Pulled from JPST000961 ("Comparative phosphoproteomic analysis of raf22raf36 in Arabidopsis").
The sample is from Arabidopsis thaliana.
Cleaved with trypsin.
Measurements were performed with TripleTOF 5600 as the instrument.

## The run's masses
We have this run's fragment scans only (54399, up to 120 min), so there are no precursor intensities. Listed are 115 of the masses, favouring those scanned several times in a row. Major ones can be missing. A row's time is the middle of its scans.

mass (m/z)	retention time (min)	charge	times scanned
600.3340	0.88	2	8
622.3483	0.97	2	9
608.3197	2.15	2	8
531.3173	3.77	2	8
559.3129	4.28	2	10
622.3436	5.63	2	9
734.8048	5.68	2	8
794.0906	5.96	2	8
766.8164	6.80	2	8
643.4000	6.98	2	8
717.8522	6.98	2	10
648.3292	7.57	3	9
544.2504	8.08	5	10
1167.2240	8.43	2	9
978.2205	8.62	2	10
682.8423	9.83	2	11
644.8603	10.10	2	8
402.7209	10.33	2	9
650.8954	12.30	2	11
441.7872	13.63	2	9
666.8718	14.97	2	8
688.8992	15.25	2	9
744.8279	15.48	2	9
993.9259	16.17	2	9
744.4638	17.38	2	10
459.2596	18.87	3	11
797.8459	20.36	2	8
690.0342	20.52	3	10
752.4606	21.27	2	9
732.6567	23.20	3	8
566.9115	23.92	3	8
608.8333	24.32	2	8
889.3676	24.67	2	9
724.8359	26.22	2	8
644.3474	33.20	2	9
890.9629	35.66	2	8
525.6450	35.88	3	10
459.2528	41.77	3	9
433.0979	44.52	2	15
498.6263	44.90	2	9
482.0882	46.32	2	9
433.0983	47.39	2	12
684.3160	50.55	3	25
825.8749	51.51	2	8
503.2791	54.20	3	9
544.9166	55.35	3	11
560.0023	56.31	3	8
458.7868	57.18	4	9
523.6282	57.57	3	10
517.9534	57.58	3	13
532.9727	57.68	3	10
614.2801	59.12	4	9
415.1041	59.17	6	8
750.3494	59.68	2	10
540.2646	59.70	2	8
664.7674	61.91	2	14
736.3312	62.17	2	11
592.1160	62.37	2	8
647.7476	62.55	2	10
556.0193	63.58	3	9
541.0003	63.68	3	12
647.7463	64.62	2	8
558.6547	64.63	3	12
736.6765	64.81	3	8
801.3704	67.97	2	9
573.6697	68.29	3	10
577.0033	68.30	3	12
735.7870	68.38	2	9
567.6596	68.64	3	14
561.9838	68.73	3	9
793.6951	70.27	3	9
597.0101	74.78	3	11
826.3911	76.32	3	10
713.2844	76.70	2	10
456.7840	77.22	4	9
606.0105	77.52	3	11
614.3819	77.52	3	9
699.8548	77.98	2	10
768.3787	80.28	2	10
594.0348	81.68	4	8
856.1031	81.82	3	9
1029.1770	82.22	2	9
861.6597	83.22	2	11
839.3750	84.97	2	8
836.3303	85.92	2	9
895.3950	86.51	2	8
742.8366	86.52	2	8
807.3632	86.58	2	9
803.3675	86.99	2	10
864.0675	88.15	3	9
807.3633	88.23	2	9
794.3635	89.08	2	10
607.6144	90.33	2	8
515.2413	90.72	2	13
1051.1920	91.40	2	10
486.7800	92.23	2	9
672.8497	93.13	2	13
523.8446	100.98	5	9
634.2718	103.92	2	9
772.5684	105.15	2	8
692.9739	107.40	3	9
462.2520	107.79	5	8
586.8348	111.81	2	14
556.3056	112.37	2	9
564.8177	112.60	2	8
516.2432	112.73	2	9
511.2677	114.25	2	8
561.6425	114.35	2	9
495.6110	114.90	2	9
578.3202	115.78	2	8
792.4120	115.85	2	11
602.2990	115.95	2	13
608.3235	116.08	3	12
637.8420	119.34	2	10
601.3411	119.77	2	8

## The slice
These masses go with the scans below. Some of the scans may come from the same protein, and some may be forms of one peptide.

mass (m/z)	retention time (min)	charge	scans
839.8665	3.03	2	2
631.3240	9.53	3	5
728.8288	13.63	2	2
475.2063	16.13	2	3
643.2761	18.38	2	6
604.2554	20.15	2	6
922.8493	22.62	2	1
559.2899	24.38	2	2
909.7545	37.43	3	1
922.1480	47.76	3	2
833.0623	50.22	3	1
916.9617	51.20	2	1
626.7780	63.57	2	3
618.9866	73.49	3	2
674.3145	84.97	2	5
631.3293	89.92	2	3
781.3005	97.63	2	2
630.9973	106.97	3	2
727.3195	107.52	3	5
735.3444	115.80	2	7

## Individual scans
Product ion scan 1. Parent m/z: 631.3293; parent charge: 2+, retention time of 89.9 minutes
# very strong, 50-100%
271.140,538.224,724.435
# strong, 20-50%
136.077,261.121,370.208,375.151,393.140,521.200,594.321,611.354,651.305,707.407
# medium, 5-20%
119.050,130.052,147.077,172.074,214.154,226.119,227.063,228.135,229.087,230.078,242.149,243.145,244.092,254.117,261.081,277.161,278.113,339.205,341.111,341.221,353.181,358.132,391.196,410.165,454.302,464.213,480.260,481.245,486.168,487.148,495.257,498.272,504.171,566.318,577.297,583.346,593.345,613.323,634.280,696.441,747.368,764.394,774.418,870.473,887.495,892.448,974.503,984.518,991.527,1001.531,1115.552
Peak annotations:
538.224: y4
271.140: b3
724.435: b7
611.354: b6
521.200: y4-NH3
370.208: b4
261.121: y2
707.407: b7-NH3
651.305: y5
594.321: b6-NH3
136.077: immonium Y
244.092: y2-NH3
892.448: y7
228.135: VQ internal
764.394: y6
172.074: b2
498.272: b5
278.113: YN internal
887.495: b8
358.132: y3-NH3
1001.531: b9
147.077: y1
634.280: y5-NH3
747.368: y6-NH3
130.052: y1-NH3
254.117: b3-NH3
243.145: a3
481.245: b5-NH3
991.527: y8
454.302: VQLI internal
974.503: y8-NH3
353.181: b4-NH3
391.196: IYN internal
214.154: QL-CO internal
696.441: a7
593.345: b6-H2O
242.149: QL internal
984.518: b9-NH3
870.473: b8-NH3
480.260: b5-H2O
Match: NGVVQLIYNNQ, secure
Protein: Peroxiredoxin Q, chloroplastic (PRXQ, Q9LU86)

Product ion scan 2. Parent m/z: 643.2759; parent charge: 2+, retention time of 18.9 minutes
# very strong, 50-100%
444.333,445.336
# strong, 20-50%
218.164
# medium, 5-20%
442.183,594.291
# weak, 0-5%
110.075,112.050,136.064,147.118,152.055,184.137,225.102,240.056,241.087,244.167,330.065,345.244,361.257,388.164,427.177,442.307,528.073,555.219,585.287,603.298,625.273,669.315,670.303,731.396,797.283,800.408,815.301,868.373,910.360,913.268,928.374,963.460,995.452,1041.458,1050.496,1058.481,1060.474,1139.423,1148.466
Peak annotations:
594.291: precursor-H3PO4(2+)
928.374: b8-H3PO4
815.301: b7-H3PO4
963.460: y8-H3PO4
1139.423: b9
1148.466: y9
1050.496: y9-H3PO4
225.102: b2
731.396: y6
913.268: b7
800.408: y7-H3PO4
388.164: b3
1041.458: b9-H3PO4
Match: HSYS[+79.9663]ENDLLK, probable
Protein: TBC1 domain family member 15 (At5g52580, F4KG91)

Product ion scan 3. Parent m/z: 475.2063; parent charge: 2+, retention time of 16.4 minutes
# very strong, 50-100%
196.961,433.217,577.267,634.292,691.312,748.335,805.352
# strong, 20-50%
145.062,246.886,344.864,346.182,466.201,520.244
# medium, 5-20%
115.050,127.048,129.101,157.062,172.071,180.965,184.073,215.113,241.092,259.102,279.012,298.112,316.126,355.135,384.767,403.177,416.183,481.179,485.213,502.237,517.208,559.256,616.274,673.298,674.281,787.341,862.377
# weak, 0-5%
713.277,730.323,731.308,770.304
Peak annotations:
634.292: y8
691.312: y9
748.335: y10
577.267: y7
805.352: y11
520.244: y6
145.062: b2
466.201: precursor-H2O(2+)
115.050: GG internal
215.113: y2-NH3
241.092: b4-H2O
184.073: b3-H2O
259.102: b4
127.048: b2-H2O
298.112: b5-H2O
403.177: y11(2+)
172.071: GGG internal
316.126: b5
355.135: b6-H2O
559.256: y7-H2O
616.274: y8-H2O
502.237: y6-H2O
673.298: y9-H2O
787.341: y11-H2O
674.281: y9-NH3
731.308: y10-NH3
730.323: y10-H2O
Match: GSGGGGGGSSGGR, secure
Protein: Keratin, type II cytoskeletal 1 (KRT1, P04264, Homo sapiens) (or a close relative), a common contaminant

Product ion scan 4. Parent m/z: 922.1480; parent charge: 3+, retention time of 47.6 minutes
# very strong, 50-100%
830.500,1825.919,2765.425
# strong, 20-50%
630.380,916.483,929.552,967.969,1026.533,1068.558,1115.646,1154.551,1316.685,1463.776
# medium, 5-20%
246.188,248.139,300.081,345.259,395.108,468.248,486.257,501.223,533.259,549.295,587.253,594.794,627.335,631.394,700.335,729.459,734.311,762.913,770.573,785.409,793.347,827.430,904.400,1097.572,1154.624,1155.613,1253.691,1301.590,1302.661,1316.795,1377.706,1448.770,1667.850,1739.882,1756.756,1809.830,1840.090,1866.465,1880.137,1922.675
Peak annotations:
830.500: y8
929.552: y9
630.380: y6
1463.776: y14
1026.533: b11
1316.685: y13
967.969: b20(2+)
916.483: precursor-NH3(3+)
1115.646: y11
729.459: y7
1302.661: y26-H2O(2+)
1097.572: b12
549.295: b12(2+)
627.335: b6
785.409: b8
1667.850: y16
Match: AAAIHYGTGAIAGFFSNDAVTVGDLVVK, probable
Protein: Aspartic proteinase A1 (APA1, O65390)

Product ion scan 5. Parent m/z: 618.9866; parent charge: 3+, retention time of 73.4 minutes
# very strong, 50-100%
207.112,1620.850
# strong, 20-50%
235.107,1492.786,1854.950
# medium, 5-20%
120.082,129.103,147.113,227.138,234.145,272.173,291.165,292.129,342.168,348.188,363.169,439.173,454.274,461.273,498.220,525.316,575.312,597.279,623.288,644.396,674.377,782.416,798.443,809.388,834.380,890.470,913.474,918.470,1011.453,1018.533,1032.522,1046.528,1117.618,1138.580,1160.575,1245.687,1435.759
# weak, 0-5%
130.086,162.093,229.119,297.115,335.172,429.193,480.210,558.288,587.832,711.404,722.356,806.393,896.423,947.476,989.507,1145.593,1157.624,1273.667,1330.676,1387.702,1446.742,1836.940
Peak annotations:
1620.850: y18
207.112: a2
1492.786: y16
235.107: b2
1854.950: precursor
292.129: b3
120.082: immonium F
348.188: y4
782.416: y17(2+)
1435.759: y15
461.273: y5
575.312: y6
291.165: y3
674.377: y7
234.145: y2
147.113: y1
129.103: y1-H2O
1117.618: y11
363.169: b4
130.086: y1-NH3
335.172: a4
587.832: y12(2+)
558.288: y6-NH3
1157.624: y12-NH3
Match: SFGAGGGFGSRSLVNLGGSK, secure
Protein: Keratin, type II cytoskeletal 1 (KRT1, P04264, Homo sapiens) (or a close relative), a common contaminant

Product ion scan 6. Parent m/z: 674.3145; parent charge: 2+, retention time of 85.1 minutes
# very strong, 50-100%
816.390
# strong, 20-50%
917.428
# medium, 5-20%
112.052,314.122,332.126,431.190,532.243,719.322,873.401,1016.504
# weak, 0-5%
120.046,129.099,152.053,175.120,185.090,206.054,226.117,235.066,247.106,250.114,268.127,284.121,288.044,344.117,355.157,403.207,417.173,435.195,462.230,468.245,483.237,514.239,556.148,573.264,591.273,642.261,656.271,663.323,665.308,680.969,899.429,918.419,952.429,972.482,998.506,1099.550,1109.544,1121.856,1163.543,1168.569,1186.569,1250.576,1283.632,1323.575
Peak annotations:
816.390: y8
917.428: y9
1016.504: y10
332.126: b3
532.243: b5
719.322: y7
431.190: b4
314.122: b3-H2O
462.230: y4
1186.569: y12-CH4SO
514.239: b5-H2O
175.120: y1
468.245: b5-CH4SO
1250.576: y12
573.264: y5-H2O
665.308: precursor-H2O(2+)
1163.543: y11
185.090: b2
226.117: PGA internal
591.273: y5
268.127: b3-CH4SO
899.429: y9-H2O
998.506: y10-H2O
Match: PSM[+15.9949]VTPGAEATDR, secure
Protein: Fructose-bisphosphate aldolase 1, chloroplastic (FBA1, Q9SJU4)

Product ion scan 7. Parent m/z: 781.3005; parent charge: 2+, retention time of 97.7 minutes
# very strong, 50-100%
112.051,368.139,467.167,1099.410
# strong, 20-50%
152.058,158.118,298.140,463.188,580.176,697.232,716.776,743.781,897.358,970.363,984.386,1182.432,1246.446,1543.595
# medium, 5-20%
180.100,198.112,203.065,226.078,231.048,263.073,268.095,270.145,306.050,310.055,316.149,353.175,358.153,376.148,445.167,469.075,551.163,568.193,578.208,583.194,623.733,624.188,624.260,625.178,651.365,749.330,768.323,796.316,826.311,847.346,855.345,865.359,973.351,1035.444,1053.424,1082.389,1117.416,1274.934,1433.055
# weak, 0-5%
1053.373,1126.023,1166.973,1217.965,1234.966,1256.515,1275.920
Peak annotations:
1099.410: y7
984.386: y6
1246.446: y8
298.140: b3-H2O
463.188: b4
697.232: y3
897.358: y5
796.316: y4
578.208: b5
316.149: b3
623.733: y8(2+)
865.359: b8
583.194: y2
847.346: b8-H2O
203.065: b2
1082.389: y7-NH3
445.167: b4-H2O
Match: DSIM[+15.9949]DSTVNC[+305.0682]R, probable
Protein: Aminomethyltransferase, mitochondrial (GDCST, O65396)

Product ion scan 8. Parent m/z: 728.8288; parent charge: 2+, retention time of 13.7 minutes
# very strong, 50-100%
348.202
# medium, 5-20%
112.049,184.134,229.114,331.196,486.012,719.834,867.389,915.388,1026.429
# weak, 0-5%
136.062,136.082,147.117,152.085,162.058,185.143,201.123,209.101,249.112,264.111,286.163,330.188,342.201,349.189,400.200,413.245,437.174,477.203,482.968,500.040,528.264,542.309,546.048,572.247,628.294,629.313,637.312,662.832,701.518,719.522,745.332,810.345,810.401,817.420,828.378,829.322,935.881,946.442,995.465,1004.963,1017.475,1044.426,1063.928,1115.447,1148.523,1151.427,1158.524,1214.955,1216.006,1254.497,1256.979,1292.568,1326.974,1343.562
Peak annotations:
719.834: precursor-H2O(2+)
915.388: y9
229.114: b2
1026.429: y10-H2O
331.196: y3
342.201: b3
413.245: b4
946.442: y10-H3PO4
1044.426: y10
629.313: b6
1017.475: y11-H3PO4
201.123: a2
817.420: y9-H3PO4
810.345: y8-H2O
1343.562: y13
1115.447: y11
Match: LDLAESTTGAS[+79.9663]PSK, favoured; alternatively LDLAEST[+79.9663]TGASPSK, outside chance; alternatively LDLAESTT[+79.9663]GASPSK, outside chance
Protein: N-lysine methyltransferase (At3g56570, A0A1I9LQY7)

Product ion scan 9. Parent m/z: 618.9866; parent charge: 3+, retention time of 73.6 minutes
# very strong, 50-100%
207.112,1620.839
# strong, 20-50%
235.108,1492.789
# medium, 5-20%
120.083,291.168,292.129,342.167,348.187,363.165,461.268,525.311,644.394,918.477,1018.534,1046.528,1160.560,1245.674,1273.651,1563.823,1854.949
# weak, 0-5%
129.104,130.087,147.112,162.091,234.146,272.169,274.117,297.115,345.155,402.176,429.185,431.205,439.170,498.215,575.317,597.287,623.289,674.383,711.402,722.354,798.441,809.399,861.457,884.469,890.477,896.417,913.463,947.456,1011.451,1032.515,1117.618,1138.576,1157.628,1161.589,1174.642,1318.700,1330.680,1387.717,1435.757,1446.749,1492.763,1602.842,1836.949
The same precursor as scan 5 and at about the same time. Recurring here: scan 5's y4, y5, y6, y7, y11, y15, y16 and y18.
Peak annotations:
1620.839: y18
207.112: a2
1492.789: y16
235.108: b2
1854.949: precursor
292.129: b3
120.083: immonium F
348.187: y4
1563.823: y17
461.268: y5
363.165: b4
291.168: y3
575.317: y6
1435.757: y15
129.104: y1-H2O
130.087: y1-NH3
234.146: y2
1117.618: y11
1602.842: y18-H2O
674.383: y7
147.112: y1
884.469: y19(2+)
1174.642: y12
274.117: b3-H2O
345.155: b4-H2O
402.176: b5-H2O
1157.628: y12-NH3
Match: SFGAGGGFGSRSLVNLGGSK, secure
Protein: Keratin, type II cytoskeletal 1 (KRT1, P04264, Homo sapiens) (or a close relative), a common contaminant

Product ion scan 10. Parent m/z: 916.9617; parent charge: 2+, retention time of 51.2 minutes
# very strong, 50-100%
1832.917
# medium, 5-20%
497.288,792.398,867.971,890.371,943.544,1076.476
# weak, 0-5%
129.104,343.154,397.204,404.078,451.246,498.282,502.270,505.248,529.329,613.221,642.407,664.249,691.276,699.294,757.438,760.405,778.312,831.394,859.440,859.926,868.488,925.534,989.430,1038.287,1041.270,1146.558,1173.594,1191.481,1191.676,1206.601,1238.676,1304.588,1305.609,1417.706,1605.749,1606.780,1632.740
Peak annotations:
1832.917: precursor
890.371: y7
497.288: y4
867.971: precursor-H3PO4(2+)
792.398: y7-H3PO4
1076.476: y9
943.544: b9
925.534: b9-H2O
642.407: b6
1191.481: y10
529.329: b5
757.438: b7
859.440: b15(2+)
989.430: y8
1238.676: b12-H3PO4
1206.601: y11-H3PO4
1304.588: y11
1605.749: y14
Match: KVTSIIDSVPES[+79.9663]PQRP, secure
Protein: Thioredoxin H9 (TRX9, Q9C9Y6)

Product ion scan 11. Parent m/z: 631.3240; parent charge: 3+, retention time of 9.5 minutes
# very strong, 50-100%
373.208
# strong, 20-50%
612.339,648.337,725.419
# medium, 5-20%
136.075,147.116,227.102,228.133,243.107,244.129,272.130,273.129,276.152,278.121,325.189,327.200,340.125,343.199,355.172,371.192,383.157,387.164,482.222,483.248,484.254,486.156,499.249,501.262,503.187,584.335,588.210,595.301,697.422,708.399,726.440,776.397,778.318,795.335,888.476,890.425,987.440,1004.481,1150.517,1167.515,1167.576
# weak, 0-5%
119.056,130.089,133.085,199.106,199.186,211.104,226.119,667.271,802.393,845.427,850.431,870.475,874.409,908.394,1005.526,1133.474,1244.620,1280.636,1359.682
Peak annotations:
373.208: y3
612.339: b6
648.337: y5
725.419: b7
1004.481: y8
136.075: immonium Y
1150.517: y9-NH3
371.192: b4
499.249: b5
244.129: a3
276.152: y2
501.262: y4
890.425: y7
888.476: b8
776.397: y6
227.102: PE internal
482.222: b5-NH3
987.440: y8-NH3
708.399: b7-NH3
343.199: a4
483.248: y4-H2O
595.301: b6-NH3
228.133: VQ internal
584.335: a6
243.107: NQ internal
327.200: VVQ internal
697.422: a7
1244.620: b11
199.106: PE-CO internal
226.119: QP internal
1280.636: y10
870.475: b8-H2O
Match: N[+0.9840]GVVQLIYNNQFQPEK, secure
Protein: Peroxiredoxin Q, chloroplastic (PRXQ, Q9LU86)

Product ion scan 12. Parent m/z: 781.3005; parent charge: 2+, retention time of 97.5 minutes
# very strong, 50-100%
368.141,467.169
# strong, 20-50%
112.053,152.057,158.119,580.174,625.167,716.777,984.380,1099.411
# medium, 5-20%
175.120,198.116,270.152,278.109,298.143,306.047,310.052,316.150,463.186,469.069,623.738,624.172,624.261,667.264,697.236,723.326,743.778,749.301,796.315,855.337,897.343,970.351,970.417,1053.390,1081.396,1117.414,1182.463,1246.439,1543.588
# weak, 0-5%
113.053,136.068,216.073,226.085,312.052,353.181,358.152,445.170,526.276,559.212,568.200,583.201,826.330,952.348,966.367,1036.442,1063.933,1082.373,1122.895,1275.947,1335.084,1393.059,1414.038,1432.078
The same precursor as scan 7 and at about the same time. Shared peaks include that scan's y2, y3, y4, y5, y6, y7, y8 and y8(2+).
Peak annotations:
1099.411: y7
984.380: y6
897.343: y5
463.186: b4
697.236: y3
1246.439: y8
298.143: b3-H2O
796.315: y4
316.150: b3
623.738: y8(2+)
749.301: precursor-CH4SO(2+)
175.120: y1
1081.396: y7-H2O
445.170: b4-H2O
583.201: y2
966.367: y6-H2O
1082.373: y7-NH3
Match: DSIM[+15.9949]DSTVNC[+305.0682]R, probable
Protein: Aminomethyltransferase, mitochondrial (GDCST, O65396)

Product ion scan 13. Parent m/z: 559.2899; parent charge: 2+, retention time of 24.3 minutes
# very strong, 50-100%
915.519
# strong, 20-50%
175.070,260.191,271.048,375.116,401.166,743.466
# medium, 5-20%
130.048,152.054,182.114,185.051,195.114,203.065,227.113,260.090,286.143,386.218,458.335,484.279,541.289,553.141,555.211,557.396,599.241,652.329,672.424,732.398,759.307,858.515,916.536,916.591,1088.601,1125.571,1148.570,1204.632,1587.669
Peak annotations:
915.519: y9
743.466: y7
175.070: a2
401.166: DADV internal
375.116: b4
203.065: b2
260.090: b3
458.335: y4
557.396: y5
672.424: y6
759.307: b8
Match: DSGDADVVVLK, secure
Protein: Aspartic proteinase A1 (APA1, O65390)

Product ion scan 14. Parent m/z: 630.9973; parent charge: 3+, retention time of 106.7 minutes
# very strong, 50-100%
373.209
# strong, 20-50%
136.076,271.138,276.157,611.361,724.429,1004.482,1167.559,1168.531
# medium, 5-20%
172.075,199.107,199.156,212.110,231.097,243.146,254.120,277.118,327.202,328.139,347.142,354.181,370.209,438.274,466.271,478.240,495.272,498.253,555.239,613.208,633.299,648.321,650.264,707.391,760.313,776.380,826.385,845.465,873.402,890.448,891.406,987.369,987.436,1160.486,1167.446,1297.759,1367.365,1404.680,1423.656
Relative to scan 11, the neutral mass is about 0.98 Da lighter. The peaks in common include scan 11's y2, y3, y6 and y8. Moved by the same mass: that scan's b4 to 370.209, b6 to 611.361, b7 to 724.429.
Peak annotations:
373.209: y3
271.138: b3
136.076: immonium Y
1167.559: y9
611.361: b6
1004.482: y8
724.429: b7
276.157: y2
890.448: y7
243.146: a3
172.075: b2
327.202: VVQ internal
370.209: b4
776.380: y6
873.402: y7-NH3
987.436: y8-NH3
Match: NGVVQLIYNNQFQPEK, secure
Protein: Peroxiredoxin Q, chloroplastic (PRXQ, Q9LU86)

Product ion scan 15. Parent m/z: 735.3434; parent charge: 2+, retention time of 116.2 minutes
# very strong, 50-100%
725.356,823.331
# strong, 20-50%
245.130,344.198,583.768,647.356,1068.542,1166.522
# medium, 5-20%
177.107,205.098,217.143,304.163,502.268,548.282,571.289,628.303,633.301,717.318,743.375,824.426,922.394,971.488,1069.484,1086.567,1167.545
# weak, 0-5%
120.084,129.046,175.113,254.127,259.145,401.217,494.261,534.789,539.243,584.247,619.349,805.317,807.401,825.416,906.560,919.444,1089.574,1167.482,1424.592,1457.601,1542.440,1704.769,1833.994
Peak annotations:
823.331: y7
725.356: y7-H3PO4
583.768: y10(2+)
1166.522: b11
245.130: PF internal
1068.542: b11-H3PO4
344.198: FVP internal
647.356: b6
502.268: y4
971.488: y9-H3PO4
922.394: y8
304.163: b3
824.426: y8-H3PO4
548.282: b5
205.098: b2
633.301: y11(2+)
1069.484: y9
571.289: y5-H3PO4
628.303: y6-H3PO4
805.317: y7-H2O
401.217: b4
120.084: immonium F
Match: GFVPFVPGS[+79.9663]PTER, secure
Protein: Sodium/hydrogen exchanger 1 (NHX1, Q68KI4) (or a close relative)

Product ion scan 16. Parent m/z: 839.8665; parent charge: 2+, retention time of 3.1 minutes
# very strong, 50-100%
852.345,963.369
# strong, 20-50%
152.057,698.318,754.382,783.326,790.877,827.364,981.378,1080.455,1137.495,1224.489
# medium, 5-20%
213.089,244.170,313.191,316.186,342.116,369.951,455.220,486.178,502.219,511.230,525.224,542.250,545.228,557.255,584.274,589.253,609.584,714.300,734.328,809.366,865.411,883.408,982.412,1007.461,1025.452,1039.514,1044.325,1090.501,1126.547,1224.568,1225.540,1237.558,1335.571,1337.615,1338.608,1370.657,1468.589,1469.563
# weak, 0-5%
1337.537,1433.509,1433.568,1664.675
Peak annotations:
852.345: y7
963.369: y8-H2O
1137.495: y10
783.326: y14(2+)
827.364: b8
790.877: precursor-H3PO4(2+)
754.382: y7-H3PO4
1080.455: y9
981.378: y8
883.408: y8-H3PO4
244.170: y2
455.220: b4
542.250: b5
1126.547: y11-H3PO4
1468.589: y13
734.328: y14-H3PO4(2+)
1335.571: y12-H2O
809.366: b8-H2O
1039.514: y10-H3PO4
313.191: y3-H3PO4
213.089: PD internal
1007.461: b10-H2O
Match: LPDESGVEPTENS[+79.9663]PK, probable
Protein: SIT4 phosphatase-associated family protein (At1g30470, F4I6B2)

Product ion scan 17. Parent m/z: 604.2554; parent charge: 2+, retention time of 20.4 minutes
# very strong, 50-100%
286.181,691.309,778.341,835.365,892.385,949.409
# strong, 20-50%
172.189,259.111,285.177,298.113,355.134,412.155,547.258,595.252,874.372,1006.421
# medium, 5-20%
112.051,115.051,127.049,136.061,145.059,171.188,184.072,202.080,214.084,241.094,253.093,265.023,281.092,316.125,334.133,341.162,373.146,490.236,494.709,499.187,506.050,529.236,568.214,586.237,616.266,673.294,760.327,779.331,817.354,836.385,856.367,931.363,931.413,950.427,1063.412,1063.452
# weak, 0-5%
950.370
Relative to scan 3, this peptide measures about 258.10 Da heavier. Moved by the same mass: scan 3's y6 to 778.341 (y10 here), y7 to 835.365 (y11 here), y8 to 892.385 (y12 here), y9 to 949.409 (y13 here), y10 to 1006.421 (y14 here).
Peak annotations:
835.365: y11
892.385: y12
949.409: y13
778.341: y10
1006.421: y14
595.252: precursor-H2O(2+)
412.155: b7-H2O
355.134: b6-H2O
298.113: b5-H2O
874.372: y12-H2O
184.072: b3-H2O
760.327: y10-H2O
241.094: b4-H2O
316.125: b5
817.354: y11-H2O
115.051: b2
145.059: y2-H2O
202.080: b3
494.709: b14(2+)
373.146: b6
490.236: y6
Match: GGSGGGGGGSSGGRGSG, secure
Protein: Keratin, type II cytoskeletal 1 (KRT1, P04264, Homo sapiens) (or a close relative), a common contaminant

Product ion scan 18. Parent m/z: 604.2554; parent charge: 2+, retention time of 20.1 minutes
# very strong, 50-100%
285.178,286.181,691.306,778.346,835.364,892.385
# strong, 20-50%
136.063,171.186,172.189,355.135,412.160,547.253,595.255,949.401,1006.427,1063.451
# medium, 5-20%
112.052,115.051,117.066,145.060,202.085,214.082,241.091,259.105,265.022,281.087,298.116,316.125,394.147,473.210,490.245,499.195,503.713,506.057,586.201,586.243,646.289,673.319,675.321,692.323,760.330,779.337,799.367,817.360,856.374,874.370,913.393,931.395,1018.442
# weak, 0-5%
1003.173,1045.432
The same precursor as scan 17 and at about the same time. The peaks in common include scan 17's b3, b5, y6, y10, y11, y12, y13 and y14.
Peak annotations:
835.364: y11
892.385: y12
778.346: y10
949.401: y13
595.255: precursor-H2O(2+)
1006.427: y14
412.160: b7-H2O
355.135: b6-H2O
145.060: y2-H2O
259.105: b4
202.085: b3
874.370: y12-H2O
931.395: y13-H2O
817.360: y11-H2O
298.116: b5-H2O
241.091: b4-H2O
316.125: b5
473.210: y6-NH3
760.330: y10-H2O
115.051: b2
490.245: y6
503.713: y14(2+)
646.289: y8-H2O
1045.432: b15
Match: GGSGGGGGGSSGGRGSG, secure
Protein: Keratin, type II cytoskeletal 1 (KRT1, P04264, Homo sapiens) (or a close relative), a common contaminant

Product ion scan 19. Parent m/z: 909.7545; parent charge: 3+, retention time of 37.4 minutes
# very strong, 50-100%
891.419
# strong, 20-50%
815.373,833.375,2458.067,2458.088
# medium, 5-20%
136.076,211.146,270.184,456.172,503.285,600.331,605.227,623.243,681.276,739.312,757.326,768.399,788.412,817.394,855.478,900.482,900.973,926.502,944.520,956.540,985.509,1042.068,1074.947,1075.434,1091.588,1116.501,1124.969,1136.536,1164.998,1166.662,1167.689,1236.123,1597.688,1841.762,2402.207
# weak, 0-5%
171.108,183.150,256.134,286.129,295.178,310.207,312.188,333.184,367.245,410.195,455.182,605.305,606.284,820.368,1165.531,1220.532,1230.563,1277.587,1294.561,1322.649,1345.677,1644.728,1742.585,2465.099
Peak annotations: no assignments
Match: no reliable match

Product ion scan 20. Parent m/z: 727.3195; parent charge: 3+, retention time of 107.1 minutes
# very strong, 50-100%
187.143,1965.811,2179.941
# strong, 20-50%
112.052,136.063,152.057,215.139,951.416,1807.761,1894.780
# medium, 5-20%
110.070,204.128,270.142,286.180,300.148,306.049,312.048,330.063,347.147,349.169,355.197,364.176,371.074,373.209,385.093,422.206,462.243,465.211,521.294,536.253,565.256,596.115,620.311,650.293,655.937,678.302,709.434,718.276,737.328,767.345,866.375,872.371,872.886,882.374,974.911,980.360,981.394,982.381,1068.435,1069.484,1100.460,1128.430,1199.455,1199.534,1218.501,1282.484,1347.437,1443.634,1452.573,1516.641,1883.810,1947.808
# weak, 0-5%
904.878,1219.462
Peak annotations:
2179.941: precursor
1965.811: y19
187.143: a2
215.139: b2
1807.761: y17
1894.780: y18
981.394: y9
465.211: y4
737.328: y7
866.375: y8
650.293: y6
1443.634: b14
1947.808: y19-H2O
536.253: y5
286.180: b3
974.911: y19-NH3(2+)
355.197: b4-H2O
1128.430: y10
1199.455: y11
110.070: immonium H
373.209: b4
1199.534: b12
Match: TIASPGHGIM[+15.9949]AM[+15.9949]DESNATC[+57.0215]GK, secure
Protein: Fructose-bisphosphate aldolase 1, chloroplastic (FBA1, Q9SJU4)

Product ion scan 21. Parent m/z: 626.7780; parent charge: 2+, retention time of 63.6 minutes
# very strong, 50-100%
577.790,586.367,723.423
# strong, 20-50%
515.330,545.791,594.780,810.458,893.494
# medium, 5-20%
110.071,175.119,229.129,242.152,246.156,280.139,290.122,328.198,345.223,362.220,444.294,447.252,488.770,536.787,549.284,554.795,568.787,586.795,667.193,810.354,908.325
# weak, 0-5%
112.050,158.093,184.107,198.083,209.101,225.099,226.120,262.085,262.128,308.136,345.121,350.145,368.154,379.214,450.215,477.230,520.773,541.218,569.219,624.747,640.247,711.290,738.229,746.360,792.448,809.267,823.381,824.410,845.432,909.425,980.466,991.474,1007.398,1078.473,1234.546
Peak annotations:
586.367: y6
577.790: precursor-H3PO4(2+)
723.423: y7
515.330: y5
810.458: y8
893.494: y9-H3PO4
594.780: precursor-CH4SO(2+)
345.223: y3
444.294: y4
110.071: immonium H
246.156: y2
175.119: y1
447.252: y9-H3PO4(2+)
229.129: y2-NH3
908.325: b9
549.284: y11-H3PO4(2+)
362.220: y7(2+)
810.354: b9-H3PO4
328.198: y3-NH3
667.193: b6
280.139: HAA internal
225.099: SH internal
345.121: b4-H3PO4
1007.398: b10
520.773: y10-H3PO4(2+)
809.267: b8
569.219: b6-H3PO4
158.093: y1-NH3
209.101: HA internal
262.085: b3
792.448: y8-H2O
640.247: b7-H3PO4
738.229: b7
711.290: b8-H3PO4
909.425: b10-H3PO4
980.466: b11-H3PO4
991.474: y9
Match: GGM[+15.9949]T[+79.9663]SHAAVVAR, secure
Protein: Pyruvate, phosphate dikinase 1, chloroplastic (PPDK, O23404)

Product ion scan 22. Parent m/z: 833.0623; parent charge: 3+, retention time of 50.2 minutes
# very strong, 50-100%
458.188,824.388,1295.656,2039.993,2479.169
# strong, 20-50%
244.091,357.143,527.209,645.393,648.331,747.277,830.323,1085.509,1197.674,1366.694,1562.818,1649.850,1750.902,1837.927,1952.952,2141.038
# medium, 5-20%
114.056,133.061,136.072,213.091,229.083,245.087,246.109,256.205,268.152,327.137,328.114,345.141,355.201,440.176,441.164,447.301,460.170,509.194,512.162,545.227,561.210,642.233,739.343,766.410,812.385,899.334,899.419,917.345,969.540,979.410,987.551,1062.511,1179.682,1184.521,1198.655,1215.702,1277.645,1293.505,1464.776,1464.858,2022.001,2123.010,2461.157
Peak annotations:
2039.993: y20
458.188: b4
1295.656: y12
1562.818: y15
2141.038: y21
1952.952: y19
527.209: b5-H2O
244.091: DQ internal
1837.927: y18
1649.850: y16
645.393: y6
1750.902: y17
357.143: b3
1366.694: y13
1197.674: y12-H3PO4
747.277: b7
830.323: b8-H2O
1085.509: y10
648.331: y12(2+)
229.083: b2
899.419: y8
642.233: b6-H2O
440.176: b4-H2O
812.385: y7
917.345: b9-H2O
2022.001: y20-H2O
345.141: DQT internal
441.164: b4-NH3
545.227: b5
1277.645: y12-H2O
2123.010: y21-H2O
1464.858: y15-H3PO4
114.056: b1
1184.521: b12-H2O
987.551: y10-H3PO4
1062.511: y21-NH3(2+)
Match: [+42.0106]-ADQTSDSTSPVAPLSVSS[+79.9663]PTATKK, probable; alternatively [+42.0106]-ADQTSDSTSPVAPLSVS[+79.9663]SPTATKK, outside chance
Protein: Uveal autoantigen with coiled-coil/ankyrin (DL3935W, A0A1P8B3W0)

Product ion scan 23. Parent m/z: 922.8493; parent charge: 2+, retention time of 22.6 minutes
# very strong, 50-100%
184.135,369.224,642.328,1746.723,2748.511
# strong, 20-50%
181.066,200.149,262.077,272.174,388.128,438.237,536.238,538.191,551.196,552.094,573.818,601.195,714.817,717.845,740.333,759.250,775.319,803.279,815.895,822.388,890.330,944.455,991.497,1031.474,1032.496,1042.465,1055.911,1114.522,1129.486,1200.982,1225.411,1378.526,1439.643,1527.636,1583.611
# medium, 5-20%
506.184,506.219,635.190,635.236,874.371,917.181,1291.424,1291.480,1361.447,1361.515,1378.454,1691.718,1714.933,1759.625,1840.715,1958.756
Peak annotations:
369.224: y3
642.328: y6-H3PO4
944.455: y9-H3PO4
1031.474: y10-H3PO4
1583.611: y14
388.128: b4-H2O
1378.526: b13-H3PO4
272.174: y2
551.196: b5-H2O
714.817: y13-H3PO4(2+)
803.279: b7
1129.486: y10
1291.480: b12-H2O
Match: NM[+15.9949]GSYM[+15.9949]SSSQGFS[+79.9663]PPR, favoured; alternatively NM[+15.9949]GSYM[+15.9949]SSS[+79.9663]QGFSPPR, outside chance
Protein: F20P5.10 protein (F20P5.10, O04528)

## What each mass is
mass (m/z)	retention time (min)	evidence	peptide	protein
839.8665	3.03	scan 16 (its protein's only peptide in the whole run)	LPDESGVEPTENS[+79.9663]PK	SIT4 phosphatase-associated family protein (F4I6B2) (rests on one peptide)
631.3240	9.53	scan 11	N[+0.9840]GVVQLIYNNQFQPEK	PRXQ
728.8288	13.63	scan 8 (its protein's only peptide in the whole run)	LDLAESTTGAS[+79.9663]PSK (site uncertain)	N-lysine methyltransferase (A0A1I9LQY7) (rests on one peptide)
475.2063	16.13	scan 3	GSGGGGGGSSGGR	KRT1 of Homo sapiens (or a close relative), a contaminant
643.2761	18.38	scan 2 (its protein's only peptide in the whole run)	HSYS[+79.9663]ENDLLK	TBC1 domain family member 15 (F4KG91) (rests on one peptide)
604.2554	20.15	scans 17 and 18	GGSGGGGGGSSGGRGSG	KRT1 of Homo sapiens (or a close relative), a contaminant
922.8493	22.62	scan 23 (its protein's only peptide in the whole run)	NM[+15.9949]GSYM[+15.9949]SSSQGFS[+79.9663]PPR (site uncertain)	F20P5.10 (rests on one peptide)
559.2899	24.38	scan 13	DSGDADVVVLK	APA1
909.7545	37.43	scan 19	unassigned	-
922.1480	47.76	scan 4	AAAIHYGTGAIAGFFSNDAVTVGDLVVK	APA1
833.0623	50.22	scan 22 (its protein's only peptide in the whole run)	[+42.0106]-ADQTSDSTSPVAPLSVSS[+79.9663]PTATKK (site uncertain)	Uveal autoantigen with coiled-coil/ankyrin (A0A1P8B3W0) (rests on one peptide)
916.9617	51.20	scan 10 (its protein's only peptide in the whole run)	KVTSIIDSVPES[+79.9663]PQRP	TRX9 (rests on one peptide)
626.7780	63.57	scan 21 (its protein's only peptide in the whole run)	GGM[+15.9949]T[+79.9663]SHAAVVAR	PPDK (rests on one peptide)
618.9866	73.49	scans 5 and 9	SFGAGGGFGSRSLVNLGGSK	KRT1 of Homo sapiens (or a close relative), a contaminant
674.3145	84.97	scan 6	PSM[+15.9949]VTPGAEATDR	FBA1
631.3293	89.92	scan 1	NGVVQLIYNNQ	PRXQ
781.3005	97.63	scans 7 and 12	DSIM[+15.9949]DSTVNC[+305.0682]R	GDCST
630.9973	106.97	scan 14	NGVVQLIYNNQFQPEK	PRXQ
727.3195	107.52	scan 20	TIASPGHGIM[+15.9949]AM[+15.9949]DESNATC[+57.0215]GK	FBA1
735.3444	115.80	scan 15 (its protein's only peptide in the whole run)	GFVPFVPGS[+79.9663]PTER	NHX1 (or a close relative) (rests on one peptide)

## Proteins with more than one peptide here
- Scans 1, 11 and 14: 2 peptides of Peroxiredoxin Q, chloroplastic (PRXQ, Q9LU86). These scans cover residues 189-204 of its 216 residues.
- Scans 3, 5, 9, 17 and 18: 3 peptides of Keratin, type II cytoskeletal 1 (KRT1, P04264, Homo sapiens), a common contaminant. These scans cover residues 55-74 and 589-605 of its 644 residues.
- Scans 4 and 13: 2 peptides of Aspartic proteinase A1 (APA1, O65390). These scans cover residues 65-75 and 139-166 of its 506 residues.
- Scans 6 and 20: 2 peptides of Fructose-bisphosphate aldolase 1, chloroplastic (FBA1, Q9SJU4). These scans cover residues 62-82 and 269-281 of its 399 residues.